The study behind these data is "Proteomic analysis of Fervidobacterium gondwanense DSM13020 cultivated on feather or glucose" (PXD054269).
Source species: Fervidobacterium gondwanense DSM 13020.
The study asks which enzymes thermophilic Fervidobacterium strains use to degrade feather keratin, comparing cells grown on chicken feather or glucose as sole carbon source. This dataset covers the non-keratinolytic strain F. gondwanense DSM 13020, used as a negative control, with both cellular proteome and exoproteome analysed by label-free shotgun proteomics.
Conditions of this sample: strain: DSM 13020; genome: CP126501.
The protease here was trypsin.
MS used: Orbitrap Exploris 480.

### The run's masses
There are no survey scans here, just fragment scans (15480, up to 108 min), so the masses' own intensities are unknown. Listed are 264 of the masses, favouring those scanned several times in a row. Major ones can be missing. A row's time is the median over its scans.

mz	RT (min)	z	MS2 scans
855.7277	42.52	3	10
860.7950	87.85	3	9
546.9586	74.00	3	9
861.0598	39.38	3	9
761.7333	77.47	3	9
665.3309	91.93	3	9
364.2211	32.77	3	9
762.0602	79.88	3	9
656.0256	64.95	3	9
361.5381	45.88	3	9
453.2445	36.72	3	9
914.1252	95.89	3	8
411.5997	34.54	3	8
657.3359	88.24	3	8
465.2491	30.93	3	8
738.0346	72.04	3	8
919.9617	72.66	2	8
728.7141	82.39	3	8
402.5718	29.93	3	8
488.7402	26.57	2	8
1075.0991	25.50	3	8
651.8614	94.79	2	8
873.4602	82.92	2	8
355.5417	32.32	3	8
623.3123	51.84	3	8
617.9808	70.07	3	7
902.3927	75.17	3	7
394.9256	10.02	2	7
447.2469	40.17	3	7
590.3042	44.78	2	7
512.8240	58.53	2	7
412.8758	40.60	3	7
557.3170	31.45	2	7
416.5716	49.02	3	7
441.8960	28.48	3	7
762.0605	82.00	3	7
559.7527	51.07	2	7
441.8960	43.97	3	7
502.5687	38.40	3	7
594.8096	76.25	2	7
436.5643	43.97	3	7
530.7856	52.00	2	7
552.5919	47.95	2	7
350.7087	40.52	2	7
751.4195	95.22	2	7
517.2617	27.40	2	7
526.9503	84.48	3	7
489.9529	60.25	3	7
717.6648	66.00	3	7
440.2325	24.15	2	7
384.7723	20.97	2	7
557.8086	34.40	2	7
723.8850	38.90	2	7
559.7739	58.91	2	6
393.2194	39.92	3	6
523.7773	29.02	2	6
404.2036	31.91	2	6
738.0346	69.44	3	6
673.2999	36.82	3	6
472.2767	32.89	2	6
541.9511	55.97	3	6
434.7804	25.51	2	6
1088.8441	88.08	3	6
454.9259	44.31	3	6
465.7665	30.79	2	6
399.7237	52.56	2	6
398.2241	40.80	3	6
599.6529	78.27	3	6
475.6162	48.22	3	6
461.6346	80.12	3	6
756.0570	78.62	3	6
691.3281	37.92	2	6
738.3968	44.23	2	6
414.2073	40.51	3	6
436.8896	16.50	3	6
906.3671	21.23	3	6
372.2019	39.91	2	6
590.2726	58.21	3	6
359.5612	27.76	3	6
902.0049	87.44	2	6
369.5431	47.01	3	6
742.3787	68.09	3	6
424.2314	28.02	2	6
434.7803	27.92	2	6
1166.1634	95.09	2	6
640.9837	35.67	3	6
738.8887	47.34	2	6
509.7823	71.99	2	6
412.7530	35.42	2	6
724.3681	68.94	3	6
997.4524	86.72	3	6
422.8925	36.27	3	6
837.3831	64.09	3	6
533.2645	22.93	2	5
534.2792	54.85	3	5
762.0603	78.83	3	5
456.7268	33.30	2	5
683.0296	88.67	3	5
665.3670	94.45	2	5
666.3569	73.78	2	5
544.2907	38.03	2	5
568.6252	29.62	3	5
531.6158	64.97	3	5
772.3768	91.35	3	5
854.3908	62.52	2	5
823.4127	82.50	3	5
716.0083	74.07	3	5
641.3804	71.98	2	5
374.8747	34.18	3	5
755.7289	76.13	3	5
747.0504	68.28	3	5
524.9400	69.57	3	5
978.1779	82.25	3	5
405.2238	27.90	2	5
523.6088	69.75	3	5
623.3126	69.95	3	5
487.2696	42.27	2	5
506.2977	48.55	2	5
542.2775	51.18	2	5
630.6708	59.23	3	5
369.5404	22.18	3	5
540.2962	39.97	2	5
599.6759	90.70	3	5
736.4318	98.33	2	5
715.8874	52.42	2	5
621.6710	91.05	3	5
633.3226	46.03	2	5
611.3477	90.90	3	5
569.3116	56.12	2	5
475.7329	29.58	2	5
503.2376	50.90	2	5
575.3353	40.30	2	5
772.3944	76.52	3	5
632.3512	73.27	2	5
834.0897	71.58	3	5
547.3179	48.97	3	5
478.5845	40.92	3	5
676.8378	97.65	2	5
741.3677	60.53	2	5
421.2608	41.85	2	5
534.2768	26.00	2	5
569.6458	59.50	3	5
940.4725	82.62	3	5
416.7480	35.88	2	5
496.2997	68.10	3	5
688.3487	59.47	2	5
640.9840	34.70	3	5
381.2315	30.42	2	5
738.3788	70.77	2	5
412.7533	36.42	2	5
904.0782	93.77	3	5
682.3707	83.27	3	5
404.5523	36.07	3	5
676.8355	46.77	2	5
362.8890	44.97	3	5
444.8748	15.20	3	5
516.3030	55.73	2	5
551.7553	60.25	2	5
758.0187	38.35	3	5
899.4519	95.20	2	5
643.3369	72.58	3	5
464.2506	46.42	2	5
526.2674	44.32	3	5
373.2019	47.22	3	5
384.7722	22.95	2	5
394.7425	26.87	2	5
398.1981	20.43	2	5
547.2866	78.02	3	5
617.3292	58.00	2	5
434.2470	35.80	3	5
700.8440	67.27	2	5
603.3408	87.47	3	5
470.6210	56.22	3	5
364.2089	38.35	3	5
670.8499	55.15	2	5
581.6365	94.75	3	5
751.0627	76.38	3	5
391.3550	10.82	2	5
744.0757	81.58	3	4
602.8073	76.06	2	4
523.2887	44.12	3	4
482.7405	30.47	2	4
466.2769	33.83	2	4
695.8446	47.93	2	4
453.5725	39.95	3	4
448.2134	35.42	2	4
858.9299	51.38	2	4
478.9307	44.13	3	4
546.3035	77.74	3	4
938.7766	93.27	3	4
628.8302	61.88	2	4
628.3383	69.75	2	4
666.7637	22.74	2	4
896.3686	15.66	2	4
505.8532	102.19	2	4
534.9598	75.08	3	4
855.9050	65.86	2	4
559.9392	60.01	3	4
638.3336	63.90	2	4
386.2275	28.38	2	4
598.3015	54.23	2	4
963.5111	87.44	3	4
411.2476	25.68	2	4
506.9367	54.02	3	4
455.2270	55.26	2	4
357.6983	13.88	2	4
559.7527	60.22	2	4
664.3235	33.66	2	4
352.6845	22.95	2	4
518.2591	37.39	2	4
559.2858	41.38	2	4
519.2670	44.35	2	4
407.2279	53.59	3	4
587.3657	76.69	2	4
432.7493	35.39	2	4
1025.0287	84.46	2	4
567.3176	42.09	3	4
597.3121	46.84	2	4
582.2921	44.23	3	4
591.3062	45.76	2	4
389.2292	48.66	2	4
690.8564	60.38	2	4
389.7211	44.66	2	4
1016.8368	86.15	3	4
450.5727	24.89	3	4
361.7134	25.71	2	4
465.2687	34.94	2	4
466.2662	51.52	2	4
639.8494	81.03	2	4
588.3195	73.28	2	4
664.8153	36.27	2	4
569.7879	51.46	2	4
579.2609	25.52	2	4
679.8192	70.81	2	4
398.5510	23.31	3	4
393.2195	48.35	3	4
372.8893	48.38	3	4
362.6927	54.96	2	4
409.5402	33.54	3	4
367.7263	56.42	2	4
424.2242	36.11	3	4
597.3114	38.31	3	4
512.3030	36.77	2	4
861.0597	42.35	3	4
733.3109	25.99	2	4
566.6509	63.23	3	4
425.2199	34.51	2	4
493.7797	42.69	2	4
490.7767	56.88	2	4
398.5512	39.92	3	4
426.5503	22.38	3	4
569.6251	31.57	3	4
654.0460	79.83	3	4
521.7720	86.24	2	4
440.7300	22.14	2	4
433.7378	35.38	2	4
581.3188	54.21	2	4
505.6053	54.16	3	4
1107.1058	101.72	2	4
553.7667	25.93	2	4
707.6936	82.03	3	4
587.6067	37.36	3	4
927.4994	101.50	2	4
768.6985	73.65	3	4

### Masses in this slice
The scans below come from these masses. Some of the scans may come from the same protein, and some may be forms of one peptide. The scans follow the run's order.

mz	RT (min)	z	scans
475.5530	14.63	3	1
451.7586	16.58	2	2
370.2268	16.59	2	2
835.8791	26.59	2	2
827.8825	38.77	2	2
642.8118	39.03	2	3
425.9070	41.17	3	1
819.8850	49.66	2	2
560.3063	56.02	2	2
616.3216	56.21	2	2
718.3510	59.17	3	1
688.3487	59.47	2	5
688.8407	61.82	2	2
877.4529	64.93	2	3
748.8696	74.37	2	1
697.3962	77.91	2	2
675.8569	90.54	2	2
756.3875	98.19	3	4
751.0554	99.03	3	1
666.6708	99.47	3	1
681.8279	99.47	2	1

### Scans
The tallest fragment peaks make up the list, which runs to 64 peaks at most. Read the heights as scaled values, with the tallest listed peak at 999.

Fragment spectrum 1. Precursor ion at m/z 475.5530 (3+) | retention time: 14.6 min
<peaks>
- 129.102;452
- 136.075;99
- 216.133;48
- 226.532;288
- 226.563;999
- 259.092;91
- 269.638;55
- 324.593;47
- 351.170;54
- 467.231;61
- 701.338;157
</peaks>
Matched peaks: {"467.231": "y(3) +ERY", "701.338": "y(5) +PH", "351.170": "y(5)++", "216.133": "b(2) +SK", "136.075": "imm Y"}
Peptide: SKEEYSPHERY
Probability: 90%

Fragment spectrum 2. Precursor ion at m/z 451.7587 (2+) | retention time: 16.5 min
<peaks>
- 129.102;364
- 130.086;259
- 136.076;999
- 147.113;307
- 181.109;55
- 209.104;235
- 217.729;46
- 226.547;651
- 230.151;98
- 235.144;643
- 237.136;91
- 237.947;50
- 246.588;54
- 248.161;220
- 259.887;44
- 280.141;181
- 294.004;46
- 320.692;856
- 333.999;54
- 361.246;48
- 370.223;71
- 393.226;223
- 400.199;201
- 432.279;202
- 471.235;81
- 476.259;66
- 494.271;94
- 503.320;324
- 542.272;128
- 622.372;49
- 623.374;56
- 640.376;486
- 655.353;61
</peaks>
Matched peaks: {"147.113": "y(1) +K", "248.161": "y(2) +T", "361.246": "y(3) +L", "432.279": "y(4) +A", "503.320": "y(5) +A", "640.376": "y(6) +H", "320.692": "y(6)++", "370.223": "y(7)++ +V", "400.199": "b(3) +YVH", "471.235": "b(4) +A", "542.272": "b(5) +A", "655.353": "b(6) +L", "129.102": "y(1)-H2O", "130.086": "y(1)-NH3", "230.151": "y(2)-H2O", "622.372": "y(6)-H2O", "235.144": "a(2)", "181.109": "int HA-CO", "209.104": "int HA", "237.136": "int VH", "280.141": "int HAA", "393.226": "int HAAL", "136.076": "imm Y"}
Peptide: YVHAALTK
Probability: 99%

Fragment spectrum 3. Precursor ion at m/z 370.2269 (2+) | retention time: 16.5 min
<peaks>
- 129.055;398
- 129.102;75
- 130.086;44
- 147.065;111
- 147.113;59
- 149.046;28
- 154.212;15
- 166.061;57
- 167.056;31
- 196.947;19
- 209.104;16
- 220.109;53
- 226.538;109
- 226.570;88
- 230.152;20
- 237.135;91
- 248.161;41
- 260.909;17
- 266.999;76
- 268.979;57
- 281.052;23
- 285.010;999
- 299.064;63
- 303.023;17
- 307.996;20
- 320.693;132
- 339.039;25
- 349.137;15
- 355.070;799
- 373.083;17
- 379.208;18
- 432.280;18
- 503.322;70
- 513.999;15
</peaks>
Against scan 2, this peptide measures about 163.06 Da lighter. The peaks in common include that scan's y(1), y(2), y(4), y(5) and y(6)++. Moved by the same mass: scan 2's b(3) to 237.135 (b(2) here), b(5) to 379.208 (b(4) here).
Matched peaks: {"147.113": "y(1) +K", "248.161": "y(2) +T", "432.280": "y(4) +AL", "503.322": "y(5) +A", "320.693": "y(6)++ +H", "237.135": "b(2) +VH", "379.208": "b(4) +AA", "129.102": "y(1)-H2O", "130.086": "y(1)-NH3", "230.152": "y(2)-H2O"}
Peptide: VHAALTK
Probability: 90%

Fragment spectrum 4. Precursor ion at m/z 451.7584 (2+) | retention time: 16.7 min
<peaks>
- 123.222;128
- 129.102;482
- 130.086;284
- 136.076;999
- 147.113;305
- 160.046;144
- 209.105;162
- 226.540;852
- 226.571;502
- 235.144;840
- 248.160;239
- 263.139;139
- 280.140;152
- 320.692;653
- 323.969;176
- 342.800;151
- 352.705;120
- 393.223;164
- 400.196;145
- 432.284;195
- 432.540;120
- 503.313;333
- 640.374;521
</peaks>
The same precursor as scan 2 and at about the same time. Shared peaks include scan 2's b(3), y(1), y(2), y(4), y(5), y(6) and y(6)++.
Matched peaks: {"147.113": "y(1) +K", "248.160": "y(2) +T", "432.284": "y(4) +AL", "503.313": "y(5) +A", "640.374": "y(6) +H", "320.692": "y(6)++", "263.139": "b(2) +YV", "400.196": "b(3) +H", "129.102": "y(1)-H2O", "130.086": "y(1)-NH3", "235.144": "a(2)", "209.105": "int HA", "280.140": "int HAA", "393.223": "int HAAL", "136.076": "imm Y"}
Peptide: YVHAALTK
Probability: 99%

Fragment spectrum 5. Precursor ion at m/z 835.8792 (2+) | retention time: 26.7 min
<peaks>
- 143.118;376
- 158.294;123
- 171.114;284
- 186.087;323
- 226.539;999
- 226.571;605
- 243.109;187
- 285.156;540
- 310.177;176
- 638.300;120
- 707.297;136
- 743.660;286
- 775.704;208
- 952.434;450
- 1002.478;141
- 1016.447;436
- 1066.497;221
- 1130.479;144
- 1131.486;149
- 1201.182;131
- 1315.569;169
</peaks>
Matched peaks: {"310.177": "y(2) +YK", "1016.447": "y(8)", "1130.479": "y(9) +N", "1315.569": "y(11) +GQ", "171.114": "b(2) +AV", "285.156": "b(3) +N", "143.118": "a(2)", "243.109": "int NAG", "1131.486": "y(9) isotope"}
Peptide: AVNAGQNPTM[Oxidation]M[Oxidation]DVYK
Probability: 90%

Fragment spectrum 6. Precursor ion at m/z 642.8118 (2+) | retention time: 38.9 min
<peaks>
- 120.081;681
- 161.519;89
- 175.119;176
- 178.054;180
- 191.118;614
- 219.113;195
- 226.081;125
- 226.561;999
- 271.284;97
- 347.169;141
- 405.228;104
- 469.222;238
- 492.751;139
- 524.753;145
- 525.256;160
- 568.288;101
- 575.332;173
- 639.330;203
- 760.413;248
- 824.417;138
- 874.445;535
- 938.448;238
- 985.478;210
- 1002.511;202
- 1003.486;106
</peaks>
Matched peaks: {"175.119": "y(1) +R", "469.222": "y(3) +FM[Oxidation]", "568.288": "y(4) +V", "639.330": "y(5) +A", "824.417": "y(7) +GQ", "938.448": "y(8) +N", "219.113": "b(2) +AF", "347.169": "b(3) +Q", "575.332": "y(5)-CH4SO", "760.413": "y(7)-CH4SO", "1002.511": "y(9)-CH4SO", "191.118": "a(2)", "120.081": "imm F"}
Peptide: AFQNGQAVFM[Oxidation]R
Probability: 99%

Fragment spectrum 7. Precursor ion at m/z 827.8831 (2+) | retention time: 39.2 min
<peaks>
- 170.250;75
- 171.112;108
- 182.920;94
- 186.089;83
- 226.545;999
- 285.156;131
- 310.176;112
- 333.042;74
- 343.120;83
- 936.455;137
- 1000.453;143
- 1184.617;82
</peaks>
Matched peaks: {"310.176": "y(2) +YK", "1000.453": "y(8)", "171.112": "b(2) +AV", "285.156": "b(3) +N", "936.455": "y(8)-CH4SO"}
Peptide: AVNAGQNPTMM[Oxidation]DVYK
Probability: 45%
Also possible: AVNAGQNPTM[Oxidation]MDVYK - 45%
Localization is not certain.

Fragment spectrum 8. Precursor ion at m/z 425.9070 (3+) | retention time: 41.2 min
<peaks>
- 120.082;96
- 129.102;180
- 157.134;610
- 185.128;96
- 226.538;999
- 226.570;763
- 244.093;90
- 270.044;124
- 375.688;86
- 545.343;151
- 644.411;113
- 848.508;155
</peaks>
Matched peaks: {"545.343": "y(4)", "644.411": "y(5) +V", "848.508": "y(7) +GF", "185.128": "b(2) +AL", "157.134": "a(2)", "120.082": "imm F"}
Peptide: ALNEGFVEIKR
Probability: 90%

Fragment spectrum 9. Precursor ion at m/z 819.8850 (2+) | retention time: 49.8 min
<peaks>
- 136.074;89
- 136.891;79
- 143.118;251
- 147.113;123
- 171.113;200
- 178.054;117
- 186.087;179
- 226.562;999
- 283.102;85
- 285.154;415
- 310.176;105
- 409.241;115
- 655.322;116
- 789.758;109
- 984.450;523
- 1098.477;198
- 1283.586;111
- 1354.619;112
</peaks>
Relative to scan 5, this peptide measures about 31.99 Da lighter. The peaks in common include scan 5's b(2), b(3) and y(2). Shifted by that mass: scan 5's y(9) to 1098.477, y(11) to 1283.586.
Matched peaks: {"147.113": "y(1) +K", "310.176": "y(2) +Y", "409.241": "y(3) +V", "1098.477": "y(9)", "1283.586": "y(11) +GQ", "1354.619": "y(12) +A", "171.113": "b(2) +AV", "285.154": "b(3) +N", "655.322": "b(7)", "984.450": "b(10) +PTM", "143.118": "a(2)", "186.087": "int NA", "136.074": "imm Y"}
Peptide: AVNAGQNPTMMDVYK
Probability: 99%

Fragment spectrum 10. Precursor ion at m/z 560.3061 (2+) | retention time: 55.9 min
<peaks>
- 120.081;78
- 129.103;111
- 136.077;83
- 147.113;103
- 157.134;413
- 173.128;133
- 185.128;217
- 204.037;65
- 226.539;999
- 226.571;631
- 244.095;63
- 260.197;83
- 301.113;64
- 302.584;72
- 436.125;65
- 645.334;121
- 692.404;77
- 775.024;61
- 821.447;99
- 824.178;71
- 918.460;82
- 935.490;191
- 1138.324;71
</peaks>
Matched peaks: {"147.113": "y(1) +K", "260.197": "y(2) +I", "692.404": "y(6)", "821.447": "y(7) +E", "935.490": "y(8) +N", "185.128": "b(2) +AL", "129.103": "y(1)-H2O", "918.460": "y(8)-NH3", "157.134": "a(2)", "301.113": "int NEG", "120.081": "imm F"}
Peptide: ALNEGFVEIK
Probability: 99%

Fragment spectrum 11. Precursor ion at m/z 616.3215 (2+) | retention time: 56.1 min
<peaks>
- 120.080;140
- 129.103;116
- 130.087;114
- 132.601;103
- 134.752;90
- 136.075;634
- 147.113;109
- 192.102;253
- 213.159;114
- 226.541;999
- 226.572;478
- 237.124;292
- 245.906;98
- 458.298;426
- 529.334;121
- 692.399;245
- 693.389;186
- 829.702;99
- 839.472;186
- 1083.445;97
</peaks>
Matched peaks: {"147.113": "y(1) +K", "458.298": "y(4) +PTL", "529.334": "y(5) +A", "692.399": "y(6) +Y", "839.472": "y(7) +F", "129.103": "y(1)-H2O", "130.087": "y(1)-NH3", "237.124": "a(2)", "120.080": "imm F", "136.075": "imm Y"}
Peptide: YTQFYAPTLK
Probability: 98%

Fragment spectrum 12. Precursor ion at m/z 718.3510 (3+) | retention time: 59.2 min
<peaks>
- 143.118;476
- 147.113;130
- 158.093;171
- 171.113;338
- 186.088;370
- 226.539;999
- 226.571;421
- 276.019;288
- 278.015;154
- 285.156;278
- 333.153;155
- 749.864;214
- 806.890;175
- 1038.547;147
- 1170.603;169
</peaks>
Against scan 9, this peptide measures about 514.28 Da heavier. The peaks in common include that scan's b(2), b(3) and y(1).
Matched peaks: {"147.113": "y(1) +K", "1038.547": "y(9)", "749.864": "y(13)++", "806.890": "y(14)++ +N", "171.113": "b(2) +AV", "285.156": "b(3) +N", "143.118": "a(2)"}
Peptide: AVNAGQNPTMMDVYKDASLK
Probability: 90%

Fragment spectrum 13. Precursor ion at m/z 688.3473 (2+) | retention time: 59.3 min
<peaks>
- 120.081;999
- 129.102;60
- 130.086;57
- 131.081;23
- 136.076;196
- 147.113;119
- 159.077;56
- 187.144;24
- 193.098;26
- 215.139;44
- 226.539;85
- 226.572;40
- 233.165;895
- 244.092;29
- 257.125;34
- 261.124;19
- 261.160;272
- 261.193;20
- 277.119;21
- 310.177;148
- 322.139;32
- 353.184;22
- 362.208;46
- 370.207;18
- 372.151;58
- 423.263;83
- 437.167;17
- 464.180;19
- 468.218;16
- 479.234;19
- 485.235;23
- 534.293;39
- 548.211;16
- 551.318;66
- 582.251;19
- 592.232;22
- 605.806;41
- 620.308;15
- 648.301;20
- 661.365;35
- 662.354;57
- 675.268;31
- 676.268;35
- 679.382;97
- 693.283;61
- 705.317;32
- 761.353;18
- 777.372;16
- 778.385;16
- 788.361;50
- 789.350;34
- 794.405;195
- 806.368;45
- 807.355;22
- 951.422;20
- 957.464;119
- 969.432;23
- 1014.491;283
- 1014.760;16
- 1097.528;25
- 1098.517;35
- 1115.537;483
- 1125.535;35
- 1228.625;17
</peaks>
Matched peaks: {"147.113": "y(1) +K", "310.177": "y(2) +Y", "423.263": "y(3) +L", "551.318": "y(4) +Q", "679.382": "y(5) +Q", "794.405": "y(6) +D", "957.464": "y(7) +Y", "479.234": "y(7)++", "1014.491": "y(8) +G", "1115.537": "y(9) +T", "1228.625": "y(10) +L", "261.160": "b(2) +FL", "362.208": "b(3) +T", "129.102": "y(1)-H2O", "130.086": "y(1)-NH3", "534.293": "y(4)-NH3", "662.354": "y(5)-NH3", "777.372": "y(6)-NH3", "1097.528": "y(9)-H2O", "1098.517": "y(9)-NH3", "605.806": "y(10)-H2O++", "233.165": "a(2)", "131.081": "int TG-CO", "159.077": "int TG", "187.144": "int LT-CO", "215.139": "int LT", "244.092": "int DQ", "257.125": "int QQ", "322.139": "int TGY", "370.207": "int QQL", "372.151": "int DQQ", "437.167": "int TGYD", "464.180": "int GYDQ", "485.235": "int DQQL", "120.081": "imm F", "136.076": "imm Y"}
Peptide: FLTGYDQQLYK
Probability: 99%

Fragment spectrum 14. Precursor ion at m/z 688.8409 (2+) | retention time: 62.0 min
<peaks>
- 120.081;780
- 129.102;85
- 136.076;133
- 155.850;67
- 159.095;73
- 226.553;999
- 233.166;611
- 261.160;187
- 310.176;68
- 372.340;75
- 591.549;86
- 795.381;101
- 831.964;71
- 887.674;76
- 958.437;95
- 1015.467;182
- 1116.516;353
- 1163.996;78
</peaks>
Matched peaks: {"310.176": "y(2) +YK", "795.381": "y(6)", "958.437": "y(7) +Y", "1015.467": "y(8) +G", "1116.516": "y(9) +T", "261.160": "b(2) +FL", "129.102": "y(1)-H2O", "233.166": "a(2)", "120.081": "imm F", "136.076": "imm Y"}
Peptide: FLTGYDQQ[Deamidated]LYK
Probability: 50%
Also possible: FLTGYDQ[Deamidated]QLYK - 45%
Localization is not certain.

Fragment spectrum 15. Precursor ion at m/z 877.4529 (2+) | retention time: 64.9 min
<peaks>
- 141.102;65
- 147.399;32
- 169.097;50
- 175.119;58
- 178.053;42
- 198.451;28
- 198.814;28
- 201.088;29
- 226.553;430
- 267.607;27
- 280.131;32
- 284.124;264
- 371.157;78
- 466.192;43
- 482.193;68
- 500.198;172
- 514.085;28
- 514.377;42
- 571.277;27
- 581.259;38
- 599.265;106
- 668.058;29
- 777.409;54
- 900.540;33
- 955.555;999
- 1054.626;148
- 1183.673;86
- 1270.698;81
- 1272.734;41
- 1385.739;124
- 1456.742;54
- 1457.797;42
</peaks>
Matched peaks: {"175.119": "y(1) +R", "514.377": "y(4) +LLI", "955.555": "y(8)", "1054.626": "y(9) +V", "1183.673": "y(10) +E", "1270.698": "y(11) +S", "1385.739": "y(12) +D", "1456.742": "y(13) +A", "777.409": "y(14)++ +P", "201.088": "b(2) +EA", "280.131": "b(3)-H2O", "466.192": "b(5)-H2O", "141.102": "int AP-CO", "169.097": "int AP", "284.124": "int PAD", "371.157": "int PADS", "500.198": "int PADSE", "599.265": "int PADSEV"}
Peptide: EAPADSEVPSQELLIR
Probability: 99%

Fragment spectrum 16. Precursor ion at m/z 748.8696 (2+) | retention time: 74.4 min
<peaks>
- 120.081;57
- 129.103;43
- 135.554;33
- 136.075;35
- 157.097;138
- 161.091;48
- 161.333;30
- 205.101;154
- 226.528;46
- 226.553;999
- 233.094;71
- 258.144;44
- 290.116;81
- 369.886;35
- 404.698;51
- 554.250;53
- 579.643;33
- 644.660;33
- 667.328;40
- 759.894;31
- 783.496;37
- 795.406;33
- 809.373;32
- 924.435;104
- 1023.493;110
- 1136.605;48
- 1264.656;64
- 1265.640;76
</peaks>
Matched peaks: {"554.250": "y(4)", "667.328": "y(5) +L", "924.435": "y(7) +EQ", "1023.493": "y(8) +V", "1136.605": "y(9) +I", "1264.656": "y(11) +GA", "233.094": "b(2) +TM", "290.116": "b(3) +G", "129.103": "y(1)-H2O", "258.144": "y(2)-H2O", "205.101": "a(2)", "136.075": "imm Y"}
Peptide: TMGAIVEQLYDEK
Probability: 99%

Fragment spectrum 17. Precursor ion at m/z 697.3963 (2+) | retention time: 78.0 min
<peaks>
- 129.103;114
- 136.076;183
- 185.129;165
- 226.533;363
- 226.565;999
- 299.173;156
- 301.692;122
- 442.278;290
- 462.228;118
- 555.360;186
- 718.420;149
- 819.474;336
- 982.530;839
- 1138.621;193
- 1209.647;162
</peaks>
Matched peaks: {"442.278": "y(4)", "555.360": "y(5) +L", "718.420": "y(6) +Y", "819.474": "y(7) +T", "982.530": "y(8) +Y", "1138.621": "y(10) +GV", "1209.647": "y(11) +A", "185.129": "b(2) +IA", "299.173": "int AAGV", "136.076": "imm Y"}
Peptide: IAAGVYTYLPLGR
Probability: 99%

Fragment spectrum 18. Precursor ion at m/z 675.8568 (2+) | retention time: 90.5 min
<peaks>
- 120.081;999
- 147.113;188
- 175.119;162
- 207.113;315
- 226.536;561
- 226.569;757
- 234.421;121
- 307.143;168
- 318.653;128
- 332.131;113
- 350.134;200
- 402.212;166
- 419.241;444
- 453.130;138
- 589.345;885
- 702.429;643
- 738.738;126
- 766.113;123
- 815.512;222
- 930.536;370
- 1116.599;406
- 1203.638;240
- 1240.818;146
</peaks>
Matched peaks: {"175.119": "y(1) +R", "419.241": "y(3) +PF", "589.345": "y(5) +GI", "702.429": "y(6) +I", "815.512": "y(7) +L", "930.536": "y(8) +D", "1116.599": "y(10) +DA", "1203.638": "y(11) +S", "350.134": "b(3) +FSD", "402.212": "y(3)-NH3", "207.113": "a(2)", "120.081": "imm F"}
Peptide: FSDADLIGIPFR
Probability: 99%

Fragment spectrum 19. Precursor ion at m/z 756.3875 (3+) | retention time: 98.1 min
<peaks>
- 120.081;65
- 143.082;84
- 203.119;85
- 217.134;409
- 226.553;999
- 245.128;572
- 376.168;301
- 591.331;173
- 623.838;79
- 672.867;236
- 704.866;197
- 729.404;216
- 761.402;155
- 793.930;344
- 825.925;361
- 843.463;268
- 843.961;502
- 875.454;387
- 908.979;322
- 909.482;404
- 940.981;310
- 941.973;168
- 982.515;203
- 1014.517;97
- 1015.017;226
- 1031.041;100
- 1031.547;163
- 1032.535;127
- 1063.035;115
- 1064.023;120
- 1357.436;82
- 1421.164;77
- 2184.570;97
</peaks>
Matched peaks: {"704.866": "y(12)++", "761.402": "y(13)++ +L", "825.925": "y(14)++ +E", "875.454": "y(15)++ +V", "940.981": "y(16)++ +M", "1014.517": "y(17)++ +F", "1063.035": "y(18)++ +P", "143.082": "b(2) +AA", "729.404": "y(13)-CH4SO++", "793.930": "y(14)-CH4SO++", "843.463": "y(15)-CH4SO++", "908.979": "y(16)-CH4SO++", "982.515": "y(17)-CH4SO++", "1031.041": "y(18)-CH4SO++", "376.168": "int PFM", "120.081": "imm F", "843.961": "y(15)-CH4SO++ isotope", "909.482": "y(16)-CH4SO++ isotope", "1015.017": "y(17)++ isotope", "1031.547": "y(18)-CH4SO++ isotope"}
Peptide: AAPFMVELYGM[Oxidation]FINAAPRPR
Probability: 90%

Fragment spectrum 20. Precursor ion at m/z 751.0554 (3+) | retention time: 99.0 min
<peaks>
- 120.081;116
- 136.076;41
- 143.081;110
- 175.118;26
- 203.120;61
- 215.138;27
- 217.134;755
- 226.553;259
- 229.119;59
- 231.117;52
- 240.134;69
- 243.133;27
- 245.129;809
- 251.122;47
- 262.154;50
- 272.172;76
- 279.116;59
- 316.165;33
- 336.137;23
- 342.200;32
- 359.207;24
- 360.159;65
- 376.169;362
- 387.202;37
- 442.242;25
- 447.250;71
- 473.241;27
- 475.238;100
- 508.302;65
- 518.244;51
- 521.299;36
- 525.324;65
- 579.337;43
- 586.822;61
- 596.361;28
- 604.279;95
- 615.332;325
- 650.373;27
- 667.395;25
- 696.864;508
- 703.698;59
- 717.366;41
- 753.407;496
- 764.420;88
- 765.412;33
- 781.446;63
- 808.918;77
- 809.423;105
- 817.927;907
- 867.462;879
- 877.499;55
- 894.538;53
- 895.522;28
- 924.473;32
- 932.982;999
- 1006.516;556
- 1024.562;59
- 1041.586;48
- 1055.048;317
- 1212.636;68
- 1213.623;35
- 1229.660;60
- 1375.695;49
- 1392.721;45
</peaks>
Compared with scan 19, the neutral mass is about 16.00 Da lighter. Shared peaks include that scan's b(2). Moved by the same mass, divided by the ion's charge: that scan's y(12)++ to 696.864, y(13)++ to 753.407, y(14)++ to 817.927, y(15)++ to 867.462, y(16)++ to 932.982.
Matched peaks: {"175.118": "y(1) +R", "272.172": "y(2) +P", "525.324": "y(4) +PR", "596.361": "y(5) +A", "667.395": "y(6) +A", "781.446": "y(7) +N", "1041.586": "y(9) +FI", "521.299": "y(9)++", "586.822": "y(10)++ +M", "1229.660": "y(11) +G", "615.332": "y(11)++", "1392.721": "y(12) +Y", "696.864": "y(12)++", "753.407": "y(13)++ +L", "817.927": "y(14)++ +E", "867.462": "y(15)++ +V", "932.982": "y(16)++ +M", "1006.516": "y(17)++ +F", "1055.048": "y(18)++ +P", "703.698": "y(18)+++", "143.081": "b(2) +AA", "240.134": "b(3) +P", "387.202": "b(4) +F", "518.244": "b(5) +M", "508.302": "y(4)-NH3", "579.337": "y(5)-NH3", "650.373": "y(6)-NH3", "764.420": "y(7)-NH3", "877.499": "y(8)-NH3", "1024.562": "y(9)-NH3", "1212.636": "y(11)-NH3", "1375.695": "y(12)-NH3", "808.918": "y(14)-H2O++", "924.473": "y(16)-NH3++", "359.207": "a(4)", "203.120": "int MV-CO", "215.138": "int EL-CO", "217.134": "int PF-CO", "229.119": "int VE", "231.117": "int MV", "243.133": "int EL", "245.129": "int PF", "251.122": "int FM-CO", "279.116": "int FM", "316.165": "int APF", "336.137": "int GMF", "342.200": "int VEL", "360.159": "int MVE", "376.169": "int PFM", "473.241": "int MVEL", "475.238": "int PFMV", "604.279": "int PFMVE", "717.366": "int PFMVEL", "120.081": "imm F", "136.076": "imm Y", "809.423": "y(14)-H2O++ isotope"}
Peptide: AAPFMVELYGMFINAAPRPR
Probability: 99%

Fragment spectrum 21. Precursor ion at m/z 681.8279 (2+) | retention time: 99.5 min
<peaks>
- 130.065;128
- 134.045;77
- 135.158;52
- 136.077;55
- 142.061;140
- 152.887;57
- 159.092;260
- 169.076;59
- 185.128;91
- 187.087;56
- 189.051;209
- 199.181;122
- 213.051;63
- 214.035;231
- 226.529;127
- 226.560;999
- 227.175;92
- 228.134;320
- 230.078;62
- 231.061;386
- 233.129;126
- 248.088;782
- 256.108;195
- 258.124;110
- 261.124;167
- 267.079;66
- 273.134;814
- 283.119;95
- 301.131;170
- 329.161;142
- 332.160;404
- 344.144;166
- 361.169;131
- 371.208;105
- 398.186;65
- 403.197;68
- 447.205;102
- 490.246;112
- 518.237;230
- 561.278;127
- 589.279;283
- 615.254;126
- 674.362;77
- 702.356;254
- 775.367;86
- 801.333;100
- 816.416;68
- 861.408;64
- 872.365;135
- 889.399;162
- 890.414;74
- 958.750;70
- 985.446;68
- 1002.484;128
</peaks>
Matched peaks: {"134.045": "y(1) +D", "248.088": "y(2) +N", "361.169": "y(3) +L", "301.131": "b(2) +NW", "398.186": "b(3) +P", "889.399": "b(7)", "1002.484": "b(8) +L", "230.078": "y(2)-H2O", "231.061": "y(2)-NH3", "344.144": "y(3)-NH3", "283.119": "b(2)-H2O", "615.254": "b(5)-NH3", "801.333": "b(6)-NH3", "872.365": "b(7)-NH3", "273.134": "a(2)", "861.408": "a(7)", "329.161": "int AWA", "332.160": "int PYA", "371.208": "int WAL", "447.205": "int WPY", "518.237": "int WPYA", "589.279": "int PYAWA", "136.077": "imm Y", "159.092": "imm W"}
Peptide: NWPYAWALLND
Probability: 99%

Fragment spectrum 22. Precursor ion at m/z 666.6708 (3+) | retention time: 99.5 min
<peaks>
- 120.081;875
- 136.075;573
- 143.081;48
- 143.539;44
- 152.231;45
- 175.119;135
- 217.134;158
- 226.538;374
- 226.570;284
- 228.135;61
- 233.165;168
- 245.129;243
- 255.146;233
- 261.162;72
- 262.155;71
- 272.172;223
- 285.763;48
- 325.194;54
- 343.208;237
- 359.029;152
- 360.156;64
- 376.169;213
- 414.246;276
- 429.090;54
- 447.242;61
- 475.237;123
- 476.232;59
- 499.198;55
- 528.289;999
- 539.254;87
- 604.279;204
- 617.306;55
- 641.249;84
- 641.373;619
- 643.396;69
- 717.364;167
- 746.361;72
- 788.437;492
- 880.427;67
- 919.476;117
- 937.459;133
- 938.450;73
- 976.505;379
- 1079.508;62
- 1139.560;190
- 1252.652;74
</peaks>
Compared with scan 20, this peptide measures about 253.15 Da lighter. The peaks in common include that scan's b(2), y(1) and y(2). Moved by the same mass: scan 20's y(5) to 343.208 (y(3) here), y(6) to 414.246 (y(4) here), y(7) to 528.289 (y(5) here), y(9) to 788.437 (y(7) here), y(11) to 976.505 (y(9) here).
Matched peaks: {"175.119": "y(1) +R", "272.172": "y(2) +P", "343.208": "y(3) +A", "414.246": "y(4) +A", "528.289": "y(5) +N", "641.373": "y(6) +I", "788.437": "y(7) +F", "919.476": "y(8) +M", "976.505": "y(9) +G", "1139.560": "y(10) +Y", "1252.652": "y(11) +L", "143.081": "b(2) +AA", "617.306": "b(6)", "746.361": "b(7) +E", "1079.508": "b(10) +LYG", "255.146": "y(2)-NH3", "217.134": "int PF-CO", "228.135": "int IN", "233.165": "int FI-CO", "245.129": "int PF", "261.162": "int FI", "360.156": "int MVE", "376.169": "int PFM", "475.237": "int PFMV", "499.198": "int YGMF", "604.279": "int PFMVE", "717.364": "int PFMVEL", "120.081": "imm F", "136.075": "imm Y"}
Peptide: AAPFMVELYGMFINAAPR
Probability: 99%

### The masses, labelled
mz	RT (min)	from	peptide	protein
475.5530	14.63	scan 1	SKEEYSPHERY	proS
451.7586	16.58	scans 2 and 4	YVHAALTK	Carbohydrate ABC transporter substrate-binding protein, CUT1 family (A0A1M7RR52)
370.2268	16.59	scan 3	VHAALTK	Carbohydrate ABC transporter substrate-binding protein, CUT1 family (A0A1M7RR52)
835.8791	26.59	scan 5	AVNAGQNPTM[Oxidation]M[Oxidation]DVYK	Carbohydrate ABC transporter substrate-binding protein, CUT1 family (A0A1M7RR52)
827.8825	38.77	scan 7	AVNAGQNPTMM[Oxidation]DVYK (site uncertain)	Carbohydrate ABC transporter substrate-binding protein, CUT1 family (A0A1M7RR52)
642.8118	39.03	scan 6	AFQNGQAVFM[Oxidation]R	Carbohydrate ABC transporter substrate-binding protein, CUT1 family (A0A1M7RR52)
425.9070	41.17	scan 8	ALNEGFVEIKR	proS
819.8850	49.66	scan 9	AVNAGQNPTMMDVYK	Carbohydrate ABC transporter substrate-binding protein, CUT1 family (A0A1M7RR52)
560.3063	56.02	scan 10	ALNEGFVEIK	proS
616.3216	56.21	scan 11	YTQFYAPTLK	proS
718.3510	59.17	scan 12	AVNAGQNPTMMDVYKDASLK	Carbohydrate ABC transporter substrate-binding protein, CUT1 family (A0A1M7RR52)
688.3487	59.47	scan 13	FLTGYDQQLYK	Carbohydrate ABC transporter substrate-binding protein, CUT1 family (A0A1M7RR52)
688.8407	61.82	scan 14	FLTGYDQQ[Deamidated]LYK (site uncertain)	Carbohydrate ABC transporter substrate-binding protein, CUT1 family (A0A1M7RR52)
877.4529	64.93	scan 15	EAPADSEVPSQELLIR	proS
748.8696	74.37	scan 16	TMGAIVEQLYDEK	proS
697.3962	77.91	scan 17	IAAGVYTYLPLGR	proS
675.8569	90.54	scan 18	FSDADLIGIPFR	proS
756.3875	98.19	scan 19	AAPFMVELYGM[Oxidation]FINAAPRPR	Carbohydrate ABC transporter substrate-binding protein, CUT1 family (A0A1M7RR52)
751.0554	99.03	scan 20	AAPFMVELYGMFINAAPRPR	Carbohydrate ABC transporter substrate-binding protein, CUT1 family (A0A1M7RR52)
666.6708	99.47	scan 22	AAPFMVELYGMFINAAPR	Carbohydrate ABC transporter substrate-binding protein, CUT1 family (A0A1M7RR52)
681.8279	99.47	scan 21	NWPYAWALLND	Carbohydrate ABC transporter substrate-binding protein, CUT1 family (A0A1M7RR52)

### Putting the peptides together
- Scans 1, 8, 10, 11, 15, 16, 17 and 18: 8 peptides of Proline--tRNA ligase (proS, A0A1M7T4W5). These scans cover residues 3-28, 35-47, 446-458, 513-524, 530-540 and 562-572 of its 572 residues.
- Scans 2, 3, 4, 5, 6, 7, 9, 12, 13, 14, 19, 20, 21 and 22: 9 peptides of Carbohydrate ABC transporter substrate-binding protein, CUT1 family (SAMN02745226_00049, A0A1M7RR52). These scans cover residues 248-269, 321-351, 353-372 and 386-393 of its 414 residues.